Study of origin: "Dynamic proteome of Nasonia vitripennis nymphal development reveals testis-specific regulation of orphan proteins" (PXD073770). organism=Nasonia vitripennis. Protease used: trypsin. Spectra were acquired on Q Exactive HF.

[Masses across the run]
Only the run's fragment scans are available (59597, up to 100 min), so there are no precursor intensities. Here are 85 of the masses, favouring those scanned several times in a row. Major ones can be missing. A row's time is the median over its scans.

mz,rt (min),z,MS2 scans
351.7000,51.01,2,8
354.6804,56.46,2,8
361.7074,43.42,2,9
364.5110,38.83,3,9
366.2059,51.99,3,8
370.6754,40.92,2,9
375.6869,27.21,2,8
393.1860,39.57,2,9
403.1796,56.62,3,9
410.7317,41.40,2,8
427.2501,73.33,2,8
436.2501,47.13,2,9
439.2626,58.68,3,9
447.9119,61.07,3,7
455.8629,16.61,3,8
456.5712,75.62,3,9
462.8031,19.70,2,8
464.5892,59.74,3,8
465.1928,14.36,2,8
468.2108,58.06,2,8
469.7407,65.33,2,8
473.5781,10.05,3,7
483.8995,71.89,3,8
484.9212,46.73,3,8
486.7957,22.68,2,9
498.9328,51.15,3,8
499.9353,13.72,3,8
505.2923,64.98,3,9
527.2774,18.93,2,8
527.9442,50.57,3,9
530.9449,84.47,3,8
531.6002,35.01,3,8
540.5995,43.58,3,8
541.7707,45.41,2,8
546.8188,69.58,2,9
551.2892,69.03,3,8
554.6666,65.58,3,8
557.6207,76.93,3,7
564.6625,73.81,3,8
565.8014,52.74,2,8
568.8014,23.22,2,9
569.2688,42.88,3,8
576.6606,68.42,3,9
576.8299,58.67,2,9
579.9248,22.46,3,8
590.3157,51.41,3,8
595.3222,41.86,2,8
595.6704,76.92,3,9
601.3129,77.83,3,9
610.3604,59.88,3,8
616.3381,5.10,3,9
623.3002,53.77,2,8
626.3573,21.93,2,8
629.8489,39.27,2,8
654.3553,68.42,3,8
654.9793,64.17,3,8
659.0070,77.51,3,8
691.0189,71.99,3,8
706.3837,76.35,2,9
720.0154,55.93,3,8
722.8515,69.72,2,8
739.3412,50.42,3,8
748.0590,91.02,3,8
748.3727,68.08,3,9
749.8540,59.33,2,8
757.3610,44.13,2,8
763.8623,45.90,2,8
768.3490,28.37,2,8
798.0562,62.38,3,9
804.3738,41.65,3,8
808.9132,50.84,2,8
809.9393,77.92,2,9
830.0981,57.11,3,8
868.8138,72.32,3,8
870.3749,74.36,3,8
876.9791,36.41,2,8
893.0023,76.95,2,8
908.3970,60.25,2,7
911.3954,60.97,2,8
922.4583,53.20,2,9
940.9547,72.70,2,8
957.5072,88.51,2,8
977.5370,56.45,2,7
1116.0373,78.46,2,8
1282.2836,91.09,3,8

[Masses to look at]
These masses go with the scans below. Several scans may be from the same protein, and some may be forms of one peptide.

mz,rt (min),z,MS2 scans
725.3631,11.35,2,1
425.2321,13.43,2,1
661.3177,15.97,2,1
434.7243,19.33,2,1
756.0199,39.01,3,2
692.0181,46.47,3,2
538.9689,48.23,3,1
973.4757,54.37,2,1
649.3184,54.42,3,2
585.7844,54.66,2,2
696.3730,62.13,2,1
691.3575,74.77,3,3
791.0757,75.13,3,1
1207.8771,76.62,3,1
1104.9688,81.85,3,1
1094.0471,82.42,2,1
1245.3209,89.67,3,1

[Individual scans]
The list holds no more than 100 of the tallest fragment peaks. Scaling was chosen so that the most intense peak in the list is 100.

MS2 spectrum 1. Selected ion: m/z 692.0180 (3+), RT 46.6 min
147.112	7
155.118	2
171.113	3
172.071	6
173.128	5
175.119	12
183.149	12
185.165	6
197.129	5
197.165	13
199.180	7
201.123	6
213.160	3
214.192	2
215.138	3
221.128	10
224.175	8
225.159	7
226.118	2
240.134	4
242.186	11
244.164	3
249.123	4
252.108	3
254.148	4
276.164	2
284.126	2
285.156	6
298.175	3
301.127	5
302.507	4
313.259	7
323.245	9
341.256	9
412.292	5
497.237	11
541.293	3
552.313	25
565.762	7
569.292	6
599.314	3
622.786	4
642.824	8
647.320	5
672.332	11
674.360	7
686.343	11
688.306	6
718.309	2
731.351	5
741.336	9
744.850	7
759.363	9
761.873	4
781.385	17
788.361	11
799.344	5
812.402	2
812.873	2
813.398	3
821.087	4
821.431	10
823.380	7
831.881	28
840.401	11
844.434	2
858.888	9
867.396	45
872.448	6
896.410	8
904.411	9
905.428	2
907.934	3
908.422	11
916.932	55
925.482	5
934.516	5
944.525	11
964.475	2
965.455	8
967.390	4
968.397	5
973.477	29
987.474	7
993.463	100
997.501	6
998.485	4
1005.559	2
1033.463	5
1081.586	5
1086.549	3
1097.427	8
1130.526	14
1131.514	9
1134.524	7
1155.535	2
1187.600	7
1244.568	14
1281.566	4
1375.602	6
Match: KLVASSLMNHPDNDYLTR, 99%
Protein: Uncharacterized protein (100118159, A0A7M7G394)
Fragment assignments:
- y(1), 175.119
- y(2), 276.164
- y(4), 552.313
- y(6), 781.385
- y(7), 896.410
- y(8), 993.463
- y(8)^2+, 497.237
- y(9), 1130.526
- y(9)^2+, 565.762
- y(10), 1244.568
- y(10)^2+, 622.786
- y(11), 1375.602
- y(11)^2+, 688.306
- y(12)^2+, 744.850
- y(13)^2+, 788.361
- y(14)^2+, 831.881
- y(15)^2+, 867.396
- y(16)^2+, 916.932
- y(17)^2+, 973.477
- b(2), 242.186
- b(3), 341.256
- b(4), 412.292
- b(9), 944.525
- b(10), 1081.586
- b(10)^2+, 541.293
- b(14)^2+, 761.873
- y(15)-NH3^2+, 858.888
- y(16)-H2O^2+, 907.934
- y(16)-NH3^2+, 908.422
- y(17)-H2O^2+, 964.475
- b(2)-H2O, 224.175
- b(2)-NH3, 225.159
- b(3)-H2O, 323.245
- a(2), 214.192
- a(3), 313.259
- p-NH3^3+, 686.343
- int VA, 171.113
- int SL-CO, 173.128
- int LV-CO, 185.165
- int LT-H2O, 197.129
- int SL, 201.123
- int LV, 213.160
- int LT, 215.138
- int NH, 252.108
- int PDNDYL, 718.309

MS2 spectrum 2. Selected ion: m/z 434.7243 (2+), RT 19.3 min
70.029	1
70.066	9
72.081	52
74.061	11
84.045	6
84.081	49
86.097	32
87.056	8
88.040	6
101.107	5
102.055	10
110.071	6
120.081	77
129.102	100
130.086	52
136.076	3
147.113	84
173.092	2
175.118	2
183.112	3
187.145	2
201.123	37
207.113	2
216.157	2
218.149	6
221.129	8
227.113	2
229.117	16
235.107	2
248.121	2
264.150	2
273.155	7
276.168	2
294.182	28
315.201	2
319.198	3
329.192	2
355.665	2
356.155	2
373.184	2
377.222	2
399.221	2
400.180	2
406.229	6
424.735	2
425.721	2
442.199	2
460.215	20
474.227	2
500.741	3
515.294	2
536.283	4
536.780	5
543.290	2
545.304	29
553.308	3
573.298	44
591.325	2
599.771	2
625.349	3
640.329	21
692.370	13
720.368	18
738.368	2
Match: VESFSTAK, 99%
Protein: Uncharacterized protein (100118159, A0A7M7G394)
Fragment assignments:
- y(1), 147.113
- y(2), 218.149
- y(3), 319.198
- y(4), 406.229
- y(6), 640.329
- b(2), 229.117
- y(1)-H2O, 129.102
- y(1)-NH3, 130.086
- a(2), 201.123
- p-H2O^2+, 425.721
- int TA, 173.092
- int SF-CO, 207.113
- int SF, 235.107
- Imm-V, 72.081
- Imm-T, 74.061
- Imm-E-H2O, 84.045
- Imm-K-NH3, 84.081
- Imm-K, 101.107
- Imm-E, 102.055
- Imm-F, 120.081

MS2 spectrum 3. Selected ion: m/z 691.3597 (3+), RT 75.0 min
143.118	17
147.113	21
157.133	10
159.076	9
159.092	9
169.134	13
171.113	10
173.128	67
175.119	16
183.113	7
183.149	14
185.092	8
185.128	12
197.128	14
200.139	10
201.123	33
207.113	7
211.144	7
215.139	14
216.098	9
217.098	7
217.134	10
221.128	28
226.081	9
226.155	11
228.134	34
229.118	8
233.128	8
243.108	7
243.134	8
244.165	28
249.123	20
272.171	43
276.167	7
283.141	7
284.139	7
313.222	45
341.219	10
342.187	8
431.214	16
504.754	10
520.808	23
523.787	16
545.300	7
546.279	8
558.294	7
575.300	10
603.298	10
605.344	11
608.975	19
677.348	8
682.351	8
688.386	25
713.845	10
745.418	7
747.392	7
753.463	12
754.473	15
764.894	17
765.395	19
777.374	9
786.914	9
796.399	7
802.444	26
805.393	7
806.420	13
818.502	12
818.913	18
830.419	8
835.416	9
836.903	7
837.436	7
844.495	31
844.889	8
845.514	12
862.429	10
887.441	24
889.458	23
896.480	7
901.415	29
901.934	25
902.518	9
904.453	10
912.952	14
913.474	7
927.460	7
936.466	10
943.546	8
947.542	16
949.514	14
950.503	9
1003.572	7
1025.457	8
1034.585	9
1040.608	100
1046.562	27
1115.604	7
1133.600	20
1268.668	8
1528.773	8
Match: SASQGLPYSAYEPLWFKK, 65% / SIFSPIYNIM(ox)PDKSDLSK isolated at M+1, 5%
Different peptides fit this precursor.
Protein: PH domain-containing protein (A0A7M7H6B3), if the peptide is right
Fragment assignments for the leading candidate:
- y(1), 147.113
- y(6), 818.502
- y(7), 947.542
- y(10), 1268.668
- y(12), 1528.773
- y(12)^2+, 764.894
- b(2), 159.076
- Imm-W, 159.092
- y(12)^2+ 13C, 765.395

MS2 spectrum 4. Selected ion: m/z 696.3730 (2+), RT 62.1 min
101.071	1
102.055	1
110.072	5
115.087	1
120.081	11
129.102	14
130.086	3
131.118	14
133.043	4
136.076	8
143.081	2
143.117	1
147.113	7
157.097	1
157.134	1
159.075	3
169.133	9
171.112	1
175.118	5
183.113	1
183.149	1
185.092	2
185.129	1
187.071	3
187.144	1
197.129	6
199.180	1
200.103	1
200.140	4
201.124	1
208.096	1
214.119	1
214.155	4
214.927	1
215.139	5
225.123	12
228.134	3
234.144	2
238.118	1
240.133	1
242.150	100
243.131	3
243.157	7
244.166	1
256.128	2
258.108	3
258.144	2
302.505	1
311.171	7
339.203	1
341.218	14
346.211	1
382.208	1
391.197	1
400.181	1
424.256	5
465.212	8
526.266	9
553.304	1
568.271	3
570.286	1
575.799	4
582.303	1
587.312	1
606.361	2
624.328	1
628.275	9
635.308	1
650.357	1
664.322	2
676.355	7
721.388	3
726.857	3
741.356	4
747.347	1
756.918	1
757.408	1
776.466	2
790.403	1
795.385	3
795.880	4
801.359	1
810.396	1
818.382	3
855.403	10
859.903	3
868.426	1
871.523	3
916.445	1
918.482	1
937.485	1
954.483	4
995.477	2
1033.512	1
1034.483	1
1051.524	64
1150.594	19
Match: IQVPVNLYC(cam)ASK, 99%
Protein: Uncharacterized protein (A0A7M7GA16)
Fragment assignments:
- y(1), 147.113
- y(2), 234.144
- y(4), 465.212
- y(5), 628.275
- y(6), 741.356
- y(7), 855.403
- y(9), 1051.524
- y(9)^2+, 526.266
- y(10), 1150.594
- y(10)^2+, 575.799
- b(2), 242.150
- b(3), 341.218
- y(1)-H2O, 129.102
- y(1)-NH3, 130.086
- y(9)-H2O, 1033.512
- b(2)-NH3, 225.123
- a(2), 214.155
- int AS, 159.075
- int VP-CO, 169.133
- int VP, 197.129
- int QV-CO, 200.140
- int VN, 214.119
- int QV, 228.134
- int PVN, 311.171
- int NLY, 391.197
- int QVPV, 424.256
- int PVNLYC(cam), 747.347
- Imm-Q, 101.071
- Imm-C(cam), 133.043
- Imm-Y, 136.076

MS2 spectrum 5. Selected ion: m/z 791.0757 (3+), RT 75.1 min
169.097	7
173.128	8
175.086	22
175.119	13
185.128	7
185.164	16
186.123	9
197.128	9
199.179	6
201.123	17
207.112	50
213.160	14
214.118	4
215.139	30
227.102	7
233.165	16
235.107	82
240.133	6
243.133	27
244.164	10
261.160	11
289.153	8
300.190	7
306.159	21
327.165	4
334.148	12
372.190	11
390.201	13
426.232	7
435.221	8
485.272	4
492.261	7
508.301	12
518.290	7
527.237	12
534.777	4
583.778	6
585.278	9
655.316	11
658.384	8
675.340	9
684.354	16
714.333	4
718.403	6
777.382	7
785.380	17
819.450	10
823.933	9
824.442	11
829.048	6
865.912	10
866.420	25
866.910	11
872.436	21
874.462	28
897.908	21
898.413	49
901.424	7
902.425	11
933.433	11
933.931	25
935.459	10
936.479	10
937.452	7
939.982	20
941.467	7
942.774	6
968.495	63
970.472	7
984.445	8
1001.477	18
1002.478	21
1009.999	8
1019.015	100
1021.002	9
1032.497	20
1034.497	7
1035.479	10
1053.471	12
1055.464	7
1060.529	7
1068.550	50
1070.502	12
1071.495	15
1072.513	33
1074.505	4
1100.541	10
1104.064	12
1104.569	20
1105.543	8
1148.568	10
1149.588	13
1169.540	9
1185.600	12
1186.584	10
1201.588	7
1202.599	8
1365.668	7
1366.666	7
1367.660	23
Match: YAVTGMTESVRNELTSLNSGIK isolated at M+1, 99%
Protein: Uncharacterized protein (A0A7M7GA16)
Fragment assignments:
- y(5), 518.290
- y(7), 718.403
- y(8), 819.450
- y(15)^2+, 823.933
- y(16)^2+, 874.462
- y(17)^2+, 939.982
- y(18)^2+, 968.495
- y(19)^2+, 1019.015
- y(20)^2+, 1068.550
- y(21)^2+, 1104.064
- b(2), 235.107
- b(4), 435.221
- b(12)^2+, 655.316
- y(3)-NH3, 300.190
- y(19)-H2O^2+, 1009.999
- a(2), 207.112
- p^2+, 1185.600
- int LNSG, 372.190
- y(15)^2+ 13C, 824.442
- y(21)^2+ 13C, 1104.569

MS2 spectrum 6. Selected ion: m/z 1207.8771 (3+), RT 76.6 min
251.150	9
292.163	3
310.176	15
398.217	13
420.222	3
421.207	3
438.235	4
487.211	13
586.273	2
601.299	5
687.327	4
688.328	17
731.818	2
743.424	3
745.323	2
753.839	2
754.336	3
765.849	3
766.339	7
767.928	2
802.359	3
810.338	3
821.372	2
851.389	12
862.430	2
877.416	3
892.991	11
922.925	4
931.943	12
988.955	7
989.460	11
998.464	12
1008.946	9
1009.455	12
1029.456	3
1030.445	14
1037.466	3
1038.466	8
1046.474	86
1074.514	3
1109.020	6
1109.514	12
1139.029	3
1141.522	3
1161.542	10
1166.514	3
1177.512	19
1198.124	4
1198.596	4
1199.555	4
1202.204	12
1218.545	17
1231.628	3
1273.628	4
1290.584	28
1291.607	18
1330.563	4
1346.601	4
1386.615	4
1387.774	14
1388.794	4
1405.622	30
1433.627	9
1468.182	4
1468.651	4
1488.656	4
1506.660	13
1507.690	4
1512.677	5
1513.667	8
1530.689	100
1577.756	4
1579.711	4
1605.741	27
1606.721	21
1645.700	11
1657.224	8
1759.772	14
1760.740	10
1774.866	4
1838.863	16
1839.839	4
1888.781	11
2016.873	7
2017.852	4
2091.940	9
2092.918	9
Match: AESDEDRNLFIDTVKENDPSQGYFYSYQYK, 99%
Protein: Uncharacterized protein (100118159, A0A7M7G394)
Fragment assignments:
- y(2), 310.176
- y(3), 438.235
- y(4), 601.299
- y(5), 688.328
- y(6), 851.389
- y(7), 998.464
- y(8), 1161.542
- y(9), 1218.545
- y(10), 1346.601
- y(11), 1433.627
- y(12), 1530.689
- y(12)^2+, 765.849
- y(13), 1645.700
- y(14), 1759.772
- y(15), 1888.781
- y(16), 2016.873
- y(16)^2+, 1008.946
- y(18)^2+, 1109.020
- y(19)^2+, 1166.514
- b(9), 1030.445
- b(10), 1177.512
- b(11), 1290.584
- b(12), 1405.622
- b(13), 1506.660
- b(13)^2+, 753.839
- b(14), 1605.741
- b(16)^2+, 931.943
- b(17)^2+, 988.955
- b(18), 2091.940
- b(18)^2+, 1046.474
- y(2)-H2O, 292.163
- y(3)-H2O, 420.222
- y(3)-NH3, 421.207
- y(12)-H2O, 1512.677
- y(12)-NH3, 1513.667
- b(13)-H2O, 1488.656
- b(13)-NH3^2+, 745.323
- b(16)-H2O^2+, 922.925
- b(18)-H2O^2+, 1037.466
- p-NH3^3+, 1202.204
- int KEND, 487.211
- b(13)^2+ 13C, 754.336
- b(17)^2+ 13C, 989.460
- y(16)^2+ 13C, 1009.455
- y(18)^2+ 13C, 1109.514

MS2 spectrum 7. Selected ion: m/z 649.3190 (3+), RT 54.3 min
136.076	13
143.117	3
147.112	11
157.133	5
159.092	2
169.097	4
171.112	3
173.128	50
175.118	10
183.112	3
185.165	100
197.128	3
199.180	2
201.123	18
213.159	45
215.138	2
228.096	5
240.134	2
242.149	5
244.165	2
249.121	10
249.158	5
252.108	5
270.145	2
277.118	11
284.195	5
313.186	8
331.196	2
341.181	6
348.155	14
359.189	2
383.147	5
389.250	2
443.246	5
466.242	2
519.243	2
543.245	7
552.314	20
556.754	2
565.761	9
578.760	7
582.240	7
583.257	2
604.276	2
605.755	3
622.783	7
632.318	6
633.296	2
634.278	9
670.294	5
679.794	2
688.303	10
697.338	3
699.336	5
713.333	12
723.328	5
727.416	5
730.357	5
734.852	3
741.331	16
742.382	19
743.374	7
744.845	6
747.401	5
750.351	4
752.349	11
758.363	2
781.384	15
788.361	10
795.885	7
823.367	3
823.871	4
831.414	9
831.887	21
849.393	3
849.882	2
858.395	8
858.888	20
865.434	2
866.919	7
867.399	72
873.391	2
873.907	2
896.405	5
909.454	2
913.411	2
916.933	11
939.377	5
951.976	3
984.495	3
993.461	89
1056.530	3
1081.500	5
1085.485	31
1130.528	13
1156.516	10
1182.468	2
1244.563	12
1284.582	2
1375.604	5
Relative to scan 1, this peptide measures about 128.10 Da lighter. Recurring here: scan 1's y(10)^2+, y(11), y(11)^2+, y(12)^2+, y(13)^2+, y(14)^2+, y(15)^2+ and y(16)^2+. Shifted by that mass: that scan's b(3) to 213.159 (b(2) here), b(4) to 284.195 (b(3) here).
Match: LVASSLMNHPDNDYLTR, 99%
Protein: Uncharacterized protein (100118159, A0A7M7G394)
Fragment assignments:
- y(1), 175.118
- y(3), 389.250
- y(4), 552.314
- y(6), 781.384
- y(7), 896.405
- y(8), 993.461
- y(9), 1130.528
- y(9)^2+, 565.761
- y(10), 1244.563
- y(10)^2+, 622.783
- y(11), 1375.604
- y(11)^2+, 688.303
- y(12)^2+, 744.845
- y(13)^2+, 788.361
- y(14)^2+, 831.887
- y(15)^2+, 867.399
- y(16)^2+, 916.933
- b(2), 213.159
- b(3), 284.195
- y(9)-H2O^2+, 556.754
- y(11)-NH3^2+, 679.794
- y(14)-NH3^2+, 823.367
- y(15)-H2O^2+, 858.395
- y(15)-NH3^2+, 858.888
- a(2), 185.165
- int VA-CO, 143.117
- int VA, 171.112
- int SL-CO, 173.128
- int SL-H2O, 183.112
- int LT-H2O, 197.128
- int SL, 201.123
- int LT, 215.138
- int NH, 252.108
- int ASSL, 359.189
- int MNH, 383.147
- Imm-Y, 136.076
- y(14)-NH3^2+ 13C, 823.871

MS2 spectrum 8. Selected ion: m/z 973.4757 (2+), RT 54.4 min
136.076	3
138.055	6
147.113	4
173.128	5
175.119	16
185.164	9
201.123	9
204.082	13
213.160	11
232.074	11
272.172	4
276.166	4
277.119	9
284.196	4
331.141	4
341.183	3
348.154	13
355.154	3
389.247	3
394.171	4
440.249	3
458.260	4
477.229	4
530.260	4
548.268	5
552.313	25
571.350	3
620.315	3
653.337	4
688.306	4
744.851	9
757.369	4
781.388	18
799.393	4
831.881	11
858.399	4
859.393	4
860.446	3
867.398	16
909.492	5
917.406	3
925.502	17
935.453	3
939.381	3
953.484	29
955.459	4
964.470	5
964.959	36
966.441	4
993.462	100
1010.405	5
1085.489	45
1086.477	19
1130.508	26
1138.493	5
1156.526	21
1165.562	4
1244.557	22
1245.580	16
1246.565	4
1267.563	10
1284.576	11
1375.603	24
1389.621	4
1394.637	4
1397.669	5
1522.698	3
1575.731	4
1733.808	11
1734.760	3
The same neutral mass as scan 7, in a different charge state and at about the same time. Shared peaks include that scan's y(8), y(9), y(10), y(11), y(11)^2+, y(12)^2+, y(14)^2+ and y(15)^2+.
Match: LVASSLMNHPDNDYLTR, 99%
Protein: Uncharacterized protein (100118159, A0A7M7G394)
Fragment assignments:
- y(1), 175.119
- y(2), 276.166
- y(3), 389.247
- y(4), 552.313
- y(6), 781.388
- y(8), 993.462
- y(9), 1130.508
- y(10), 1244.557
- y(11), 1375.603
- y(11)^2+, 688.306
- y(12)^2+, 744.851
- y(13), 1575.731
- y(14)^2+, 831.881
- y(15), 1733.808
- y(15)^2+, 867.398
- b(2), 213.160
- b(3), 284.196
- b(5), 458.260
- b(6), 571.350
- b(9), 953.484
- b(11), 1165.562
- b(13), 1394.637
- y(15)-H2O^2+, 858.399
- b(5)-H2O, 440.249
- b(8)-NH3, 799.393
- a(2), 185.164
- p-H2O^2+, 964.470
- p-NH3^2+, 964.959
- int SL-CO, 173.128
- int SL, 201.123
- Imm-Y, 136.076

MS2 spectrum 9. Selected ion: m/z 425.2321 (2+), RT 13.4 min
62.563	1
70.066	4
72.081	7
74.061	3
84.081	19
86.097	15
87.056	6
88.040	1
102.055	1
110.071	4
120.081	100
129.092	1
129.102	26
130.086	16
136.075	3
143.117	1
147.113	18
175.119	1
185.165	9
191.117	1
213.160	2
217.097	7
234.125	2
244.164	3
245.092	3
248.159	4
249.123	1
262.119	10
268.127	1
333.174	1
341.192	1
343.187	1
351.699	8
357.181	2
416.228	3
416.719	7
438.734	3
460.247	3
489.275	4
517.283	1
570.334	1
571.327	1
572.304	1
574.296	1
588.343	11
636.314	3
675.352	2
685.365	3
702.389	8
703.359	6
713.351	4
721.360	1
Match: FNVRGEK, 99%
Protein: Uncharacterized protein (100118159, A0A7M7G394)
Fragment assignments:
- y(1), 147.113
- y(3), 333.174
- y(4), 489.275
- y(5), 588.343
- y(6), 702.389
- y(6)^2+, 351.699
- b(2), 262.119
- b(4), 517.283
- b(6), 703.359
- y(1)-H2O, 129.102
- y(1)-NH3, 130.086
- y(5)-H2O, 570.334
- y(5)-NH3, 571.327
- y(6)-NH3, 685.365
- y(6)-NH3^2+, 343.187
- b(2)-NH3, 245.092
- a(2), 234.125
- a(6), 675.352
- p-H2O^2+, 416.228
- p-NH3^2+, 416.719
- Imm-V, 72.081
- Imm-K-NH3, 84.081
- Imm-N, 87.056
- Imm-E, 102.055
- Imm-F, 120.081

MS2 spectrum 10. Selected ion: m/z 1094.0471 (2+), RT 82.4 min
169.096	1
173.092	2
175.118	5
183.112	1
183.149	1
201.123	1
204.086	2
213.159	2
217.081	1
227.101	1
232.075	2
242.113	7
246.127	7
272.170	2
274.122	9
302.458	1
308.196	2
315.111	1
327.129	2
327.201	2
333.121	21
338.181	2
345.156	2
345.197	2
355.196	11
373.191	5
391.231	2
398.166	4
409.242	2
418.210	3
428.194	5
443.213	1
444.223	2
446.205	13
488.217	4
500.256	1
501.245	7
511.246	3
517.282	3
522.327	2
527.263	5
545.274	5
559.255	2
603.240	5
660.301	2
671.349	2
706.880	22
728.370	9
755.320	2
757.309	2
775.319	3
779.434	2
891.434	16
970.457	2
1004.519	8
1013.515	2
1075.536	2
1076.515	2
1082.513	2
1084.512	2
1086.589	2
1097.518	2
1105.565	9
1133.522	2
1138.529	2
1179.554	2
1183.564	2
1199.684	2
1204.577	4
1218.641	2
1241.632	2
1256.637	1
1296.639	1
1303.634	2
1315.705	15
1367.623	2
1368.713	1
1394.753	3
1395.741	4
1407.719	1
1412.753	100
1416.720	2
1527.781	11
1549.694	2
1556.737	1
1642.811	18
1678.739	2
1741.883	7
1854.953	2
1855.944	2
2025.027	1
Match: TAC(cam)LVDDPPLTIYGGIYYR, 99%
Protein: Uncharacterized protein (100118159, A0A7M7G394)
Fragment assignments:
- y(1), 175.118
- y(2), 338.181
- y(3), 501.245
- y(5), 671.349
- y(6), 728.370
- y(7), 891.434
- y(8), 1004.519
- y(9), 1105.565
- y(10), 1218.641
- y(11), 1315.705
- y(12), 1412.753
- y(12)^2+, 706.880
- y(13), 1527.781
- y(14), 1642.811
- y(15), 1741.883
- y(16), 1854.953
- b(2), 173.092
- b(3), 333.121
- b(4), 446.205
- b(5), 545.274
- b(6), 660.301
- b(7), 775.319
- b(10), 1082.513
- b(11), 1183.564
- b(12), 1296.639
- y(12)-H2O, 1394.753
- y(12)-NH3, 1395.741
- b(3)-H2O, 315.111
- b(4)-H2O, 428.194
- b(5)-H2O, 527.263
- b(7)-H2O, 757.309
- a(4), 418.210
- a(5), 517.282
- int LV, 213.159
- int AC(cam), 232.075
- int C(cam)L-CO, 246.127
- int C(cam)L, 274.122
- int PPL, 308.196
- int AC(cam)L, 345.156
- int C(cam)LV, 373.191
- int PPLT, 409.242
- int LVDD, 443.213
- int AC(cam)LV, 444.223
- int C(cam)LVD, 488.217
- int PPLTI, 522.327
- y(16) 13C, 1855.944

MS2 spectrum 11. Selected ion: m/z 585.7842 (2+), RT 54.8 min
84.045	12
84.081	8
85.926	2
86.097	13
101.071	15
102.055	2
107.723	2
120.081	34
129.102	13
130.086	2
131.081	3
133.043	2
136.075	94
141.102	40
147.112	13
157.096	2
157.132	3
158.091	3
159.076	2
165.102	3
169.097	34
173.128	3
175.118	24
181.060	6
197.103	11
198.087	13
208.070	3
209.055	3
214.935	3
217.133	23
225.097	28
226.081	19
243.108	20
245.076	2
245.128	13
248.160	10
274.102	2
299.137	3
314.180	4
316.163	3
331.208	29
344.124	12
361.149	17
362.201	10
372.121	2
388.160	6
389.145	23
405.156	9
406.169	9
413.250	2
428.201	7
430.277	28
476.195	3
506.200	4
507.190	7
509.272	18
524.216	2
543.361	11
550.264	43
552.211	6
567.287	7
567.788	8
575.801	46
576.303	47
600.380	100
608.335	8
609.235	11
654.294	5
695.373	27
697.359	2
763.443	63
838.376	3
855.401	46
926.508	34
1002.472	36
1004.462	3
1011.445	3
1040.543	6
Match: APFC(cam)SVFNTK, 99%
Protein: Uncharacterized protein (100118159, A0A7M7G394)
Fragment assignments:
- y(1), 147.112
- y(2), 248.160
- y(3), 362.201
- y(4), 509.272
- y(5), 608.335
- y(6), 695.373
- y(7), 855.401
- y(7)^2+, 428.201
- y(8), 1002.472
- y(9)^2+, 550.264
- b(2), 169.097
- b(3), 316.163
- b(4), 476.195
- y(1)-H2O, 129.102
- y(1)-NH3, 130.086
- y(7)-NH3, 838.376
- a(2), 141.102
- int PFC(cam), 405.156
- Imm-K-NH3, 84.081
- Imm-F, 120.081
- Imm-C(cam), 133.043
Further peaks fit a co-eluting peptide: QNYYGLVGVR (2+, m/z 584.81): y(1) 175.118, b(2) 243.108, y(3) 331.208, b(3) 406.169, y(4) 430.277, y(5) 543.361, y(6) 600.380, y(7) 763.443, y(8) 926.508, y(9) 1040.543

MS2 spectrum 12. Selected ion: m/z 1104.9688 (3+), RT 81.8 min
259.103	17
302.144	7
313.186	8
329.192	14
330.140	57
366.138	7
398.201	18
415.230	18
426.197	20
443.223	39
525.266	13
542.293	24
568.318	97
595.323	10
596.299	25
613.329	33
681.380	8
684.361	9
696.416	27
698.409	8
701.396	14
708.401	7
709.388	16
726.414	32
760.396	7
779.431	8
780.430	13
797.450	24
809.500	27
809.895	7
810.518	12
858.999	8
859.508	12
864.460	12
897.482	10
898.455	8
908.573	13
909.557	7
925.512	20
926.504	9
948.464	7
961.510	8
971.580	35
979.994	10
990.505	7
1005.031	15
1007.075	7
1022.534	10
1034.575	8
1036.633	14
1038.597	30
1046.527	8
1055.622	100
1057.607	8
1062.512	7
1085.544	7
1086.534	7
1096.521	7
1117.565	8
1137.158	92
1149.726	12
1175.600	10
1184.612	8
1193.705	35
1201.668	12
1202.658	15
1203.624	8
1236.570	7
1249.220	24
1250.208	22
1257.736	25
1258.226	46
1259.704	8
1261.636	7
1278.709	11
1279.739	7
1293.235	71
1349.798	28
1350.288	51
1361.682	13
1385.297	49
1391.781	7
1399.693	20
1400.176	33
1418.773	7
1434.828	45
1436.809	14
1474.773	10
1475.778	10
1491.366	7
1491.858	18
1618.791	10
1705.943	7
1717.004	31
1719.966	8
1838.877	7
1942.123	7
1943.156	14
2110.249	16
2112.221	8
Match: SGNAIVALAQIYPAPKPVEIEIQVLKPAAPGR isolated at M+2, 99%
Protein: Uncharacterized protein (100118159, A0A7M7G394)
Fragment assignments:
- y(3), 329.192
- y(6), 568.318
- y(7), 696.416
- y(8), 809.500
- y(9), 908.573
- y(10), 1036.633
- y(11), 1149.726
- y(16), 1717.004
- y(16)^2+, 858.999
- y(18), 1942.123
- y(18)^2+, 971.580
- y(20), 2110.249
- y(20)^2+, 1055.622
- y(21)^2+, 1137.158
- y(22)^2+, 1193.705
- y(23)^2+, 1257.736
- y(24)^2+, 1293.235
- y(25)^2+, 1349.798
- y(26)^2+, 1385.297
- y(27)^2+, 1434.828
- y(28)^2+, 1491.366
- b(3), 259.103
- b(4), 330.140
- b(5), 443.223
- b(6), 542.293
- b(7), 613.329
- b(8), 726.414
- b(9), 797.450
- b(10), 925.512
- b(11), 1038.597
- b(12), 1201.668
- b(29)^2+, 1491.858
- y(23)-NH3^2+, 1249.220
- b(5)-NH3, 426.197
- b(6)-NH3, 525.266
- b(7)-H2O, 595.323
- b(7)-NH3, 596.299
- b(8)-H2O, 708.401
- b(8)-NH3, 709.388
- b(9)-H2O, 779.431
- b(9)-NH3, 780.430
- b(12)-NH3, 1184.612
- a(4), 302.144
- a(5), 415.230
- int LAQ, 313.186
- int PVEIEI, 681.380
- y(16)^2+ 13C, 859.508
- y(25)^2+ 13C, 1350.288

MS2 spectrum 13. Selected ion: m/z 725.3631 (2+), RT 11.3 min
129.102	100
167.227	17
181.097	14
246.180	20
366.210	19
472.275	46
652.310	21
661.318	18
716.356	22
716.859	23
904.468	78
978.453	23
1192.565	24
Match: KEGEEYNKPEVK, 90%
Protein: Uncharacterized protein (100118159, A0A7M7G394)
Fragment assignments:
- y(2), 246.180
- y(4), 472.275
- y(10), 1192.565
- y(11)^2+, 661.318
- b(8), 978.453
- b(11)^2+, 652.310
- y(1)-H2O, 129.102
- p-H2O^2+, 716.356
- p-NH3^2+, 716.859

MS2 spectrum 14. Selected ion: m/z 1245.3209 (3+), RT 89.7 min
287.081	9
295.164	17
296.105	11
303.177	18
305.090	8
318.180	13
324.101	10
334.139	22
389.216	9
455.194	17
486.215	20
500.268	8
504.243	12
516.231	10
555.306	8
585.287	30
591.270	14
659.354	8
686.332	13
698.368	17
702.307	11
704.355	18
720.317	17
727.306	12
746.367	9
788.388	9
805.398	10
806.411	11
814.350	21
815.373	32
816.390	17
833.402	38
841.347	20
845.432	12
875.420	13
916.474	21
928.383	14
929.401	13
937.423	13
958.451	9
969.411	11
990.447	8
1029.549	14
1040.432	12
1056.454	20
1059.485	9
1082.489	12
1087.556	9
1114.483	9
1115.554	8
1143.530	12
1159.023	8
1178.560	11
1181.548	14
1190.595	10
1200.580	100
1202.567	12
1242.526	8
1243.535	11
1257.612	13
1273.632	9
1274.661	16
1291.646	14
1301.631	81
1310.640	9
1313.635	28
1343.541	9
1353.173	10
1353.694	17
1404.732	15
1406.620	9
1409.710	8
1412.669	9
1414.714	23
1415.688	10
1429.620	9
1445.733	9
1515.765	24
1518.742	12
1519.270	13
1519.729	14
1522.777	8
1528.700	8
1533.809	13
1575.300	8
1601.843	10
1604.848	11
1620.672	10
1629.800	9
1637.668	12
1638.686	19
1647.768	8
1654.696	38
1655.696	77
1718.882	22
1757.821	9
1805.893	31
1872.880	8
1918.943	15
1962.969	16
Match: DVAEAVIFALGTPTHVQINELTITPLDETVQDARG, 90%
Protein: Uncharacterized protein (A0A7M7GA16)
Fragment assignments:
- y(3), 303.177
- y(7), 746.367
- y(8), 875.420
- y(9), 990.447
- y(11), 1200.580
- y(12), 1301.631
- y(13), 1414.714
- y(14), 1515.765
- y(25)^2+, 1353.173
- y(26)^2+, 1409.710
- y(29)^2+, 1575.300
- b(5), 486.215
- b(6), 585.287
- b(7), 698.368
- b(8), 845.432
- b(9), 916.474
- b(10), 1029.549
- b(15), 1522.777
- y(15)-NH3^2+, 806.411
Further peaks fit a co-eluting peptide: GIFADSLEPEWC(cam)LQNQGSC(cam)YL (2+, m/z 1244.05): y(2) 295.164, b(3) 318.180, b(4) 389.216, y(3) 455.194, b(5) 504.243, b(7) 704.355, y(6) 727.306, b(8) 833.402, y(7) 841.347, y(8) 969.411, y(9) 1082.489, y(10) 1242.526, y(13) 1654.696

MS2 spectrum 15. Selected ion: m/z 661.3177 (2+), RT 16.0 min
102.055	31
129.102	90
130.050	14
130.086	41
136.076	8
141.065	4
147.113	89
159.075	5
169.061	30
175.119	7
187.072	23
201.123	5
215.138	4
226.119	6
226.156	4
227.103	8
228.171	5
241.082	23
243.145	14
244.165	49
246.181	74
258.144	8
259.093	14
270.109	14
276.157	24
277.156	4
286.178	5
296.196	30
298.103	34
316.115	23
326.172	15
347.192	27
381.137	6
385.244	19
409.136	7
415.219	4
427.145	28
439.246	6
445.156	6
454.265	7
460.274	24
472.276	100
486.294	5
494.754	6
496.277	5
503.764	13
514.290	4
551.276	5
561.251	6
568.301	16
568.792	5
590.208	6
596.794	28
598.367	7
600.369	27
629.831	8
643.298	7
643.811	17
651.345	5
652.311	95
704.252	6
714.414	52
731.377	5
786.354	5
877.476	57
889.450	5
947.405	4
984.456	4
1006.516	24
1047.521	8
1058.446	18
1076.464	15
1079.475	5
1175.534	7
Match: EGEEYNKPEVK, 99%
Protein: Uncharacterized protein (100118159, A0A7M7G394)
Fragment assignments:
- y(1), 147.113
- y(2), 246.181
- y(4), 472.276
- y(5), 600.369
- y(6), 714.414
- y(7), 877.476
- y(7)^2+, 439.246
- y(8), 1006.516
- y(8)^2+, 503.764
- y(10)^2+, 596.794
- b(2), 187.072
- b(3), 316.115
- b(4), 445.156
- b(8), 947.405
- b(9), 1076.464
- b(10), 1175.534
- y(1)-H2O, 129.102
- y(1)-NH3, 130.086
- y(2)-H2O, 228.171
- y(4)-H2O, 454.265
- y(8)-H2O^2+, 494.754
- b(2)-H2O, 169.061
- b(3)-H2O, 298.103
- b(4)-H2O, 427.145
- b(5)-H2O, 590.208
- b(6)-H2O, 704.252
- b(9)-H2O, 1058.446
- a(1), 102.055
- a(2), 159.075
- p-H2O^2+, 652.311
- int KP, 226.156
- int PE, 227.103
- int EE-H2O, 241.082
- int NK, 243.145
- int EE, 259.093
- int PEV, 326.172
- Imm-Y, 136.076

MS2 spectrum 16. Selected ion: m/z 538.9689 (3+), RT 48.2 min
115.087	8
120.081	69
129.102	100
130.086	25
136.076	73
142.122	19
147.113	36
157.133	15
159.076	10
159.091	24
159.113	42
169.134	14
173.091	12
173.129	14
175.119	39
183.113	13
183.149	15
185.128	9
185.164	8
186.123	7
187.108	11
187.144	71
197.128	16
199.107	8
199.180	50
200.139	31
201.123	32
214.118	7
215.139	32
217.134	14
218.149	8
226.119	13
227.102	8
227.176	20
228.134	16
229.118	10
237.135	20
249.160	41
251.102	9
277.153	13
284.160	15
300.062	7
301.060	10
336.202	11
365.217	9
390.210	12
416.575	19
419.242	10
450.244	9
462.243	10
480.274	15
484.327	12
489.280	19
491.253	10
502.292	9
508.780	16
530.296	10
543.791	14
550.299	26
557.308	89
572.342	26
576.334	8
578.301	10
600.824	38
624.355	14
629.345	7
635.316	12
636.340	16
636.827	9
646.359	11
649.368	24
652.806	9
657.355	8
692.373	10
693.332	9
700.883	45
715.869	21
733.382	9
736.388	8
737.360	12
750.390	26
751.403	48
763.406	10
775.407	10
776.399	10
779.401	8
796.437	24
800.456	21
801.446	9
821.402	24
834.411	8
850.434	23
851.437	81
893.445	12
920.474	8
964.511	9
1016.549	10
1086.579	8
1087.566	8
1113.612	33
Match: ITSLSPGPVKTDMIR, 99%
Protein: Uncharacterized protein (A0A7M7GA16)
Fragment assignments:
- y(1), 175.119
- y(3), 419.242
- y(5), 635.316
- y(6), 763.406
- y(8)^2+, 480.274
- y(9), 1016.549
- y(9)^2+, 508.780
- y(10), 1113.612
- y(10)^2+, 557.308
- y(11)^2+, 600.824
- y(12)^2+, 657.355
- y(13)^2+, 700.883
- y(14)^2+, 751.403
- b(2), 215.139
- b(5), 502.292
- y(13)-NH3^2+, 692.373
- b(2)-H2O, 197.128
- b(3)-H2O, 284.160
- a(2), 187.144
Further peaks fit a co-eluting peptide: ILTNFVQSR (2+, m/z 539.31): b(2) 227.176, y(3) 390.210, y(4) 489.280, y(6) 750.390, y(7) 851.437

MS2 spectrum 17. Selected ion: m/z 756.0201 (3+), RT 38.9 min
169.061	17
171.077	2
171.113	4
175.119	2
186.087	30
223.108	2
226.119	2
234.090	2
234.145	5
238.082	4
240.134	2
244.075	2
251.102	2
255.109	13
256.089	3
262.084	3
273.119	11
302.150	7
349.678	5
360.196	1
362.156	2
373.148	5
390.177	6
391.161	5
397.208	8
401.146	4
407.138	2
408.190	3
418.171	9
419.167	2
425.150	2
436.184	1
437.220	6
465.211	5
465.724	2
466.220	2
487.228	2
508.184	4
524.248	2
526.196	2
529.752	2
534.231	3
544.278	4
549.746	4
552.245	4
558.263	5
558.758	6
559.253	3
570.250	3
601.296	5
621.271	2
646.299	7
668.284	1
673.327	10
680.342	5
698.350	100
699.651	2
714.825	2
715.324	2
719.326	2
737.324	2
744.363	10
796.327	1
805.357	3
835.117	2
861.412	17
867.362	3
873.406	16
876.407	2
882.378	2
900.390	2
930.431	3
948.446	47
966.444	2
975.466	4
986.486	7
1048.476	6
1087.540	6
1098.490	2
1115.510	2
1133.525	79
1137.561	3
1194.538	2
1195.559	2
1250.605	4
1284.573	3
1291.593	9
Match: AVSEQVSHHPPMVAQFC(cam)EGR, 99%
Protein: PH domain-containing protein (A0A7M7H6B3)
Fragment assignments:
- y(1), 175.119
- y(5), 668.284
- y(8), 966.444
- y(10), 1194.538
- y(11), 1291.593
- y(11)^2+, 646.299
- y(12)^2+, 714.825
- y(15)^2+, 876.407
- y(18)^2+, 1048.476
- b(2), 171.113
- b(9), 975.466
- b(3)-H2O, 240.134
- p^2+, 1133.525
- y(12)^2+ 13C, 715.324

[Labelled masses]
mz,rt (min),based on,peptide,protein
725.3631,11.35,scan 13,KEGEEYNKPEVK,Uncharacterized protein (A0A7M7G394)
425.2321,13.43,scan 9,FNVRGEK,Uncharacterized protein (A0A7M7G394)
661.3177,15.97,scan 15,EGEEYNKPEVK,Uncharacterized protein (A0A7M7G394)
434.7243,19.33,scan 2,VESFSTAK,Uncharacterized protein (A0A7M7G394)
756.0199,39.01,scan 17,AVSEQVSHHPPMVAQFC(cam)EGR,PH domain-containing protein (A0A7M7H6B3)
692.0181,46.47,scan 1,KLVASSLMNHPDNDYLTR,Uncharacterized protein (A0A7M7G394)
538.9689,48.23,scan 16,ITSLSPGPVKTDMIR,Uncharacterized protein (A0A7M7GA16)
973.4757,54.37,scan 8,LVASSLMNHPDNDYLTR,Uncharacterized protein (A0A7M7G394)
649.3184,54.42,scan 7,LVASSLMNHPDNDYLTR,Uncharacterized protein (A0A7M7G394)
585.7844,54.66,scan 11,APFC(cam)SVFNTK,Uncharacterized protein (A0A7M7G394)
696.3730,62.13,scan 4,IQVPVNLYC(cam)ASK,Uncharacterized protein (A0A7M7GA16)
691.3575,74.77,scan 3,SASQGLPYSAYEPLWFKK (uncertain),"PH domain-containing protein (A0A7M7H6B3), if the peptide is right"
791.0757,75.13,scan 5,YAVTGMTESVRNELTSLNSGIK isolated at M+1,Uncharacterized protein (A0A7M7GA16)
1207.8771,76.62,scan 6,AESDEDRNLFIDTVKENDPSQGYFYSYQYK,Uncharacterized protein (A0A7M7G394)
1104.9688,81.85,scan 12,SGNAIVALAQIYPAPKPVEIEIQVLKPAAPGR isolated at M+2,Uncharacterized protein (A0A7M7G394)
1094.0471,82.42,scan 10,TAC(cam)LVDDPPLTIYGGIYYR,Uncharacterized protein (A0A7M7G394)
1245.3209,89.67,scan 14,DVAEAVIFALGTPTHVQINELTITPLDETVQDARG,Uncharacterized protein (A0A7M7GA16)

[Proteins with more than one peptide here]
- Scans 1, 2, 6, 7, 8, 9, 10, 11, 12, 13 and 15: 10 peptides of Uncharacterized protein (100118159, A0A7M7G394). These scans cover residues 171-177, 186-215, 242-249, 253-281, 284-301, 309-340 and 387-398 of its 408 residues.
- Scans 4, 5, 14 and 16: 4 peptides of Uncharacterized protein (A0A7M7GA16). These scans cover residues 185-233 and 252-286 of its 286 residues.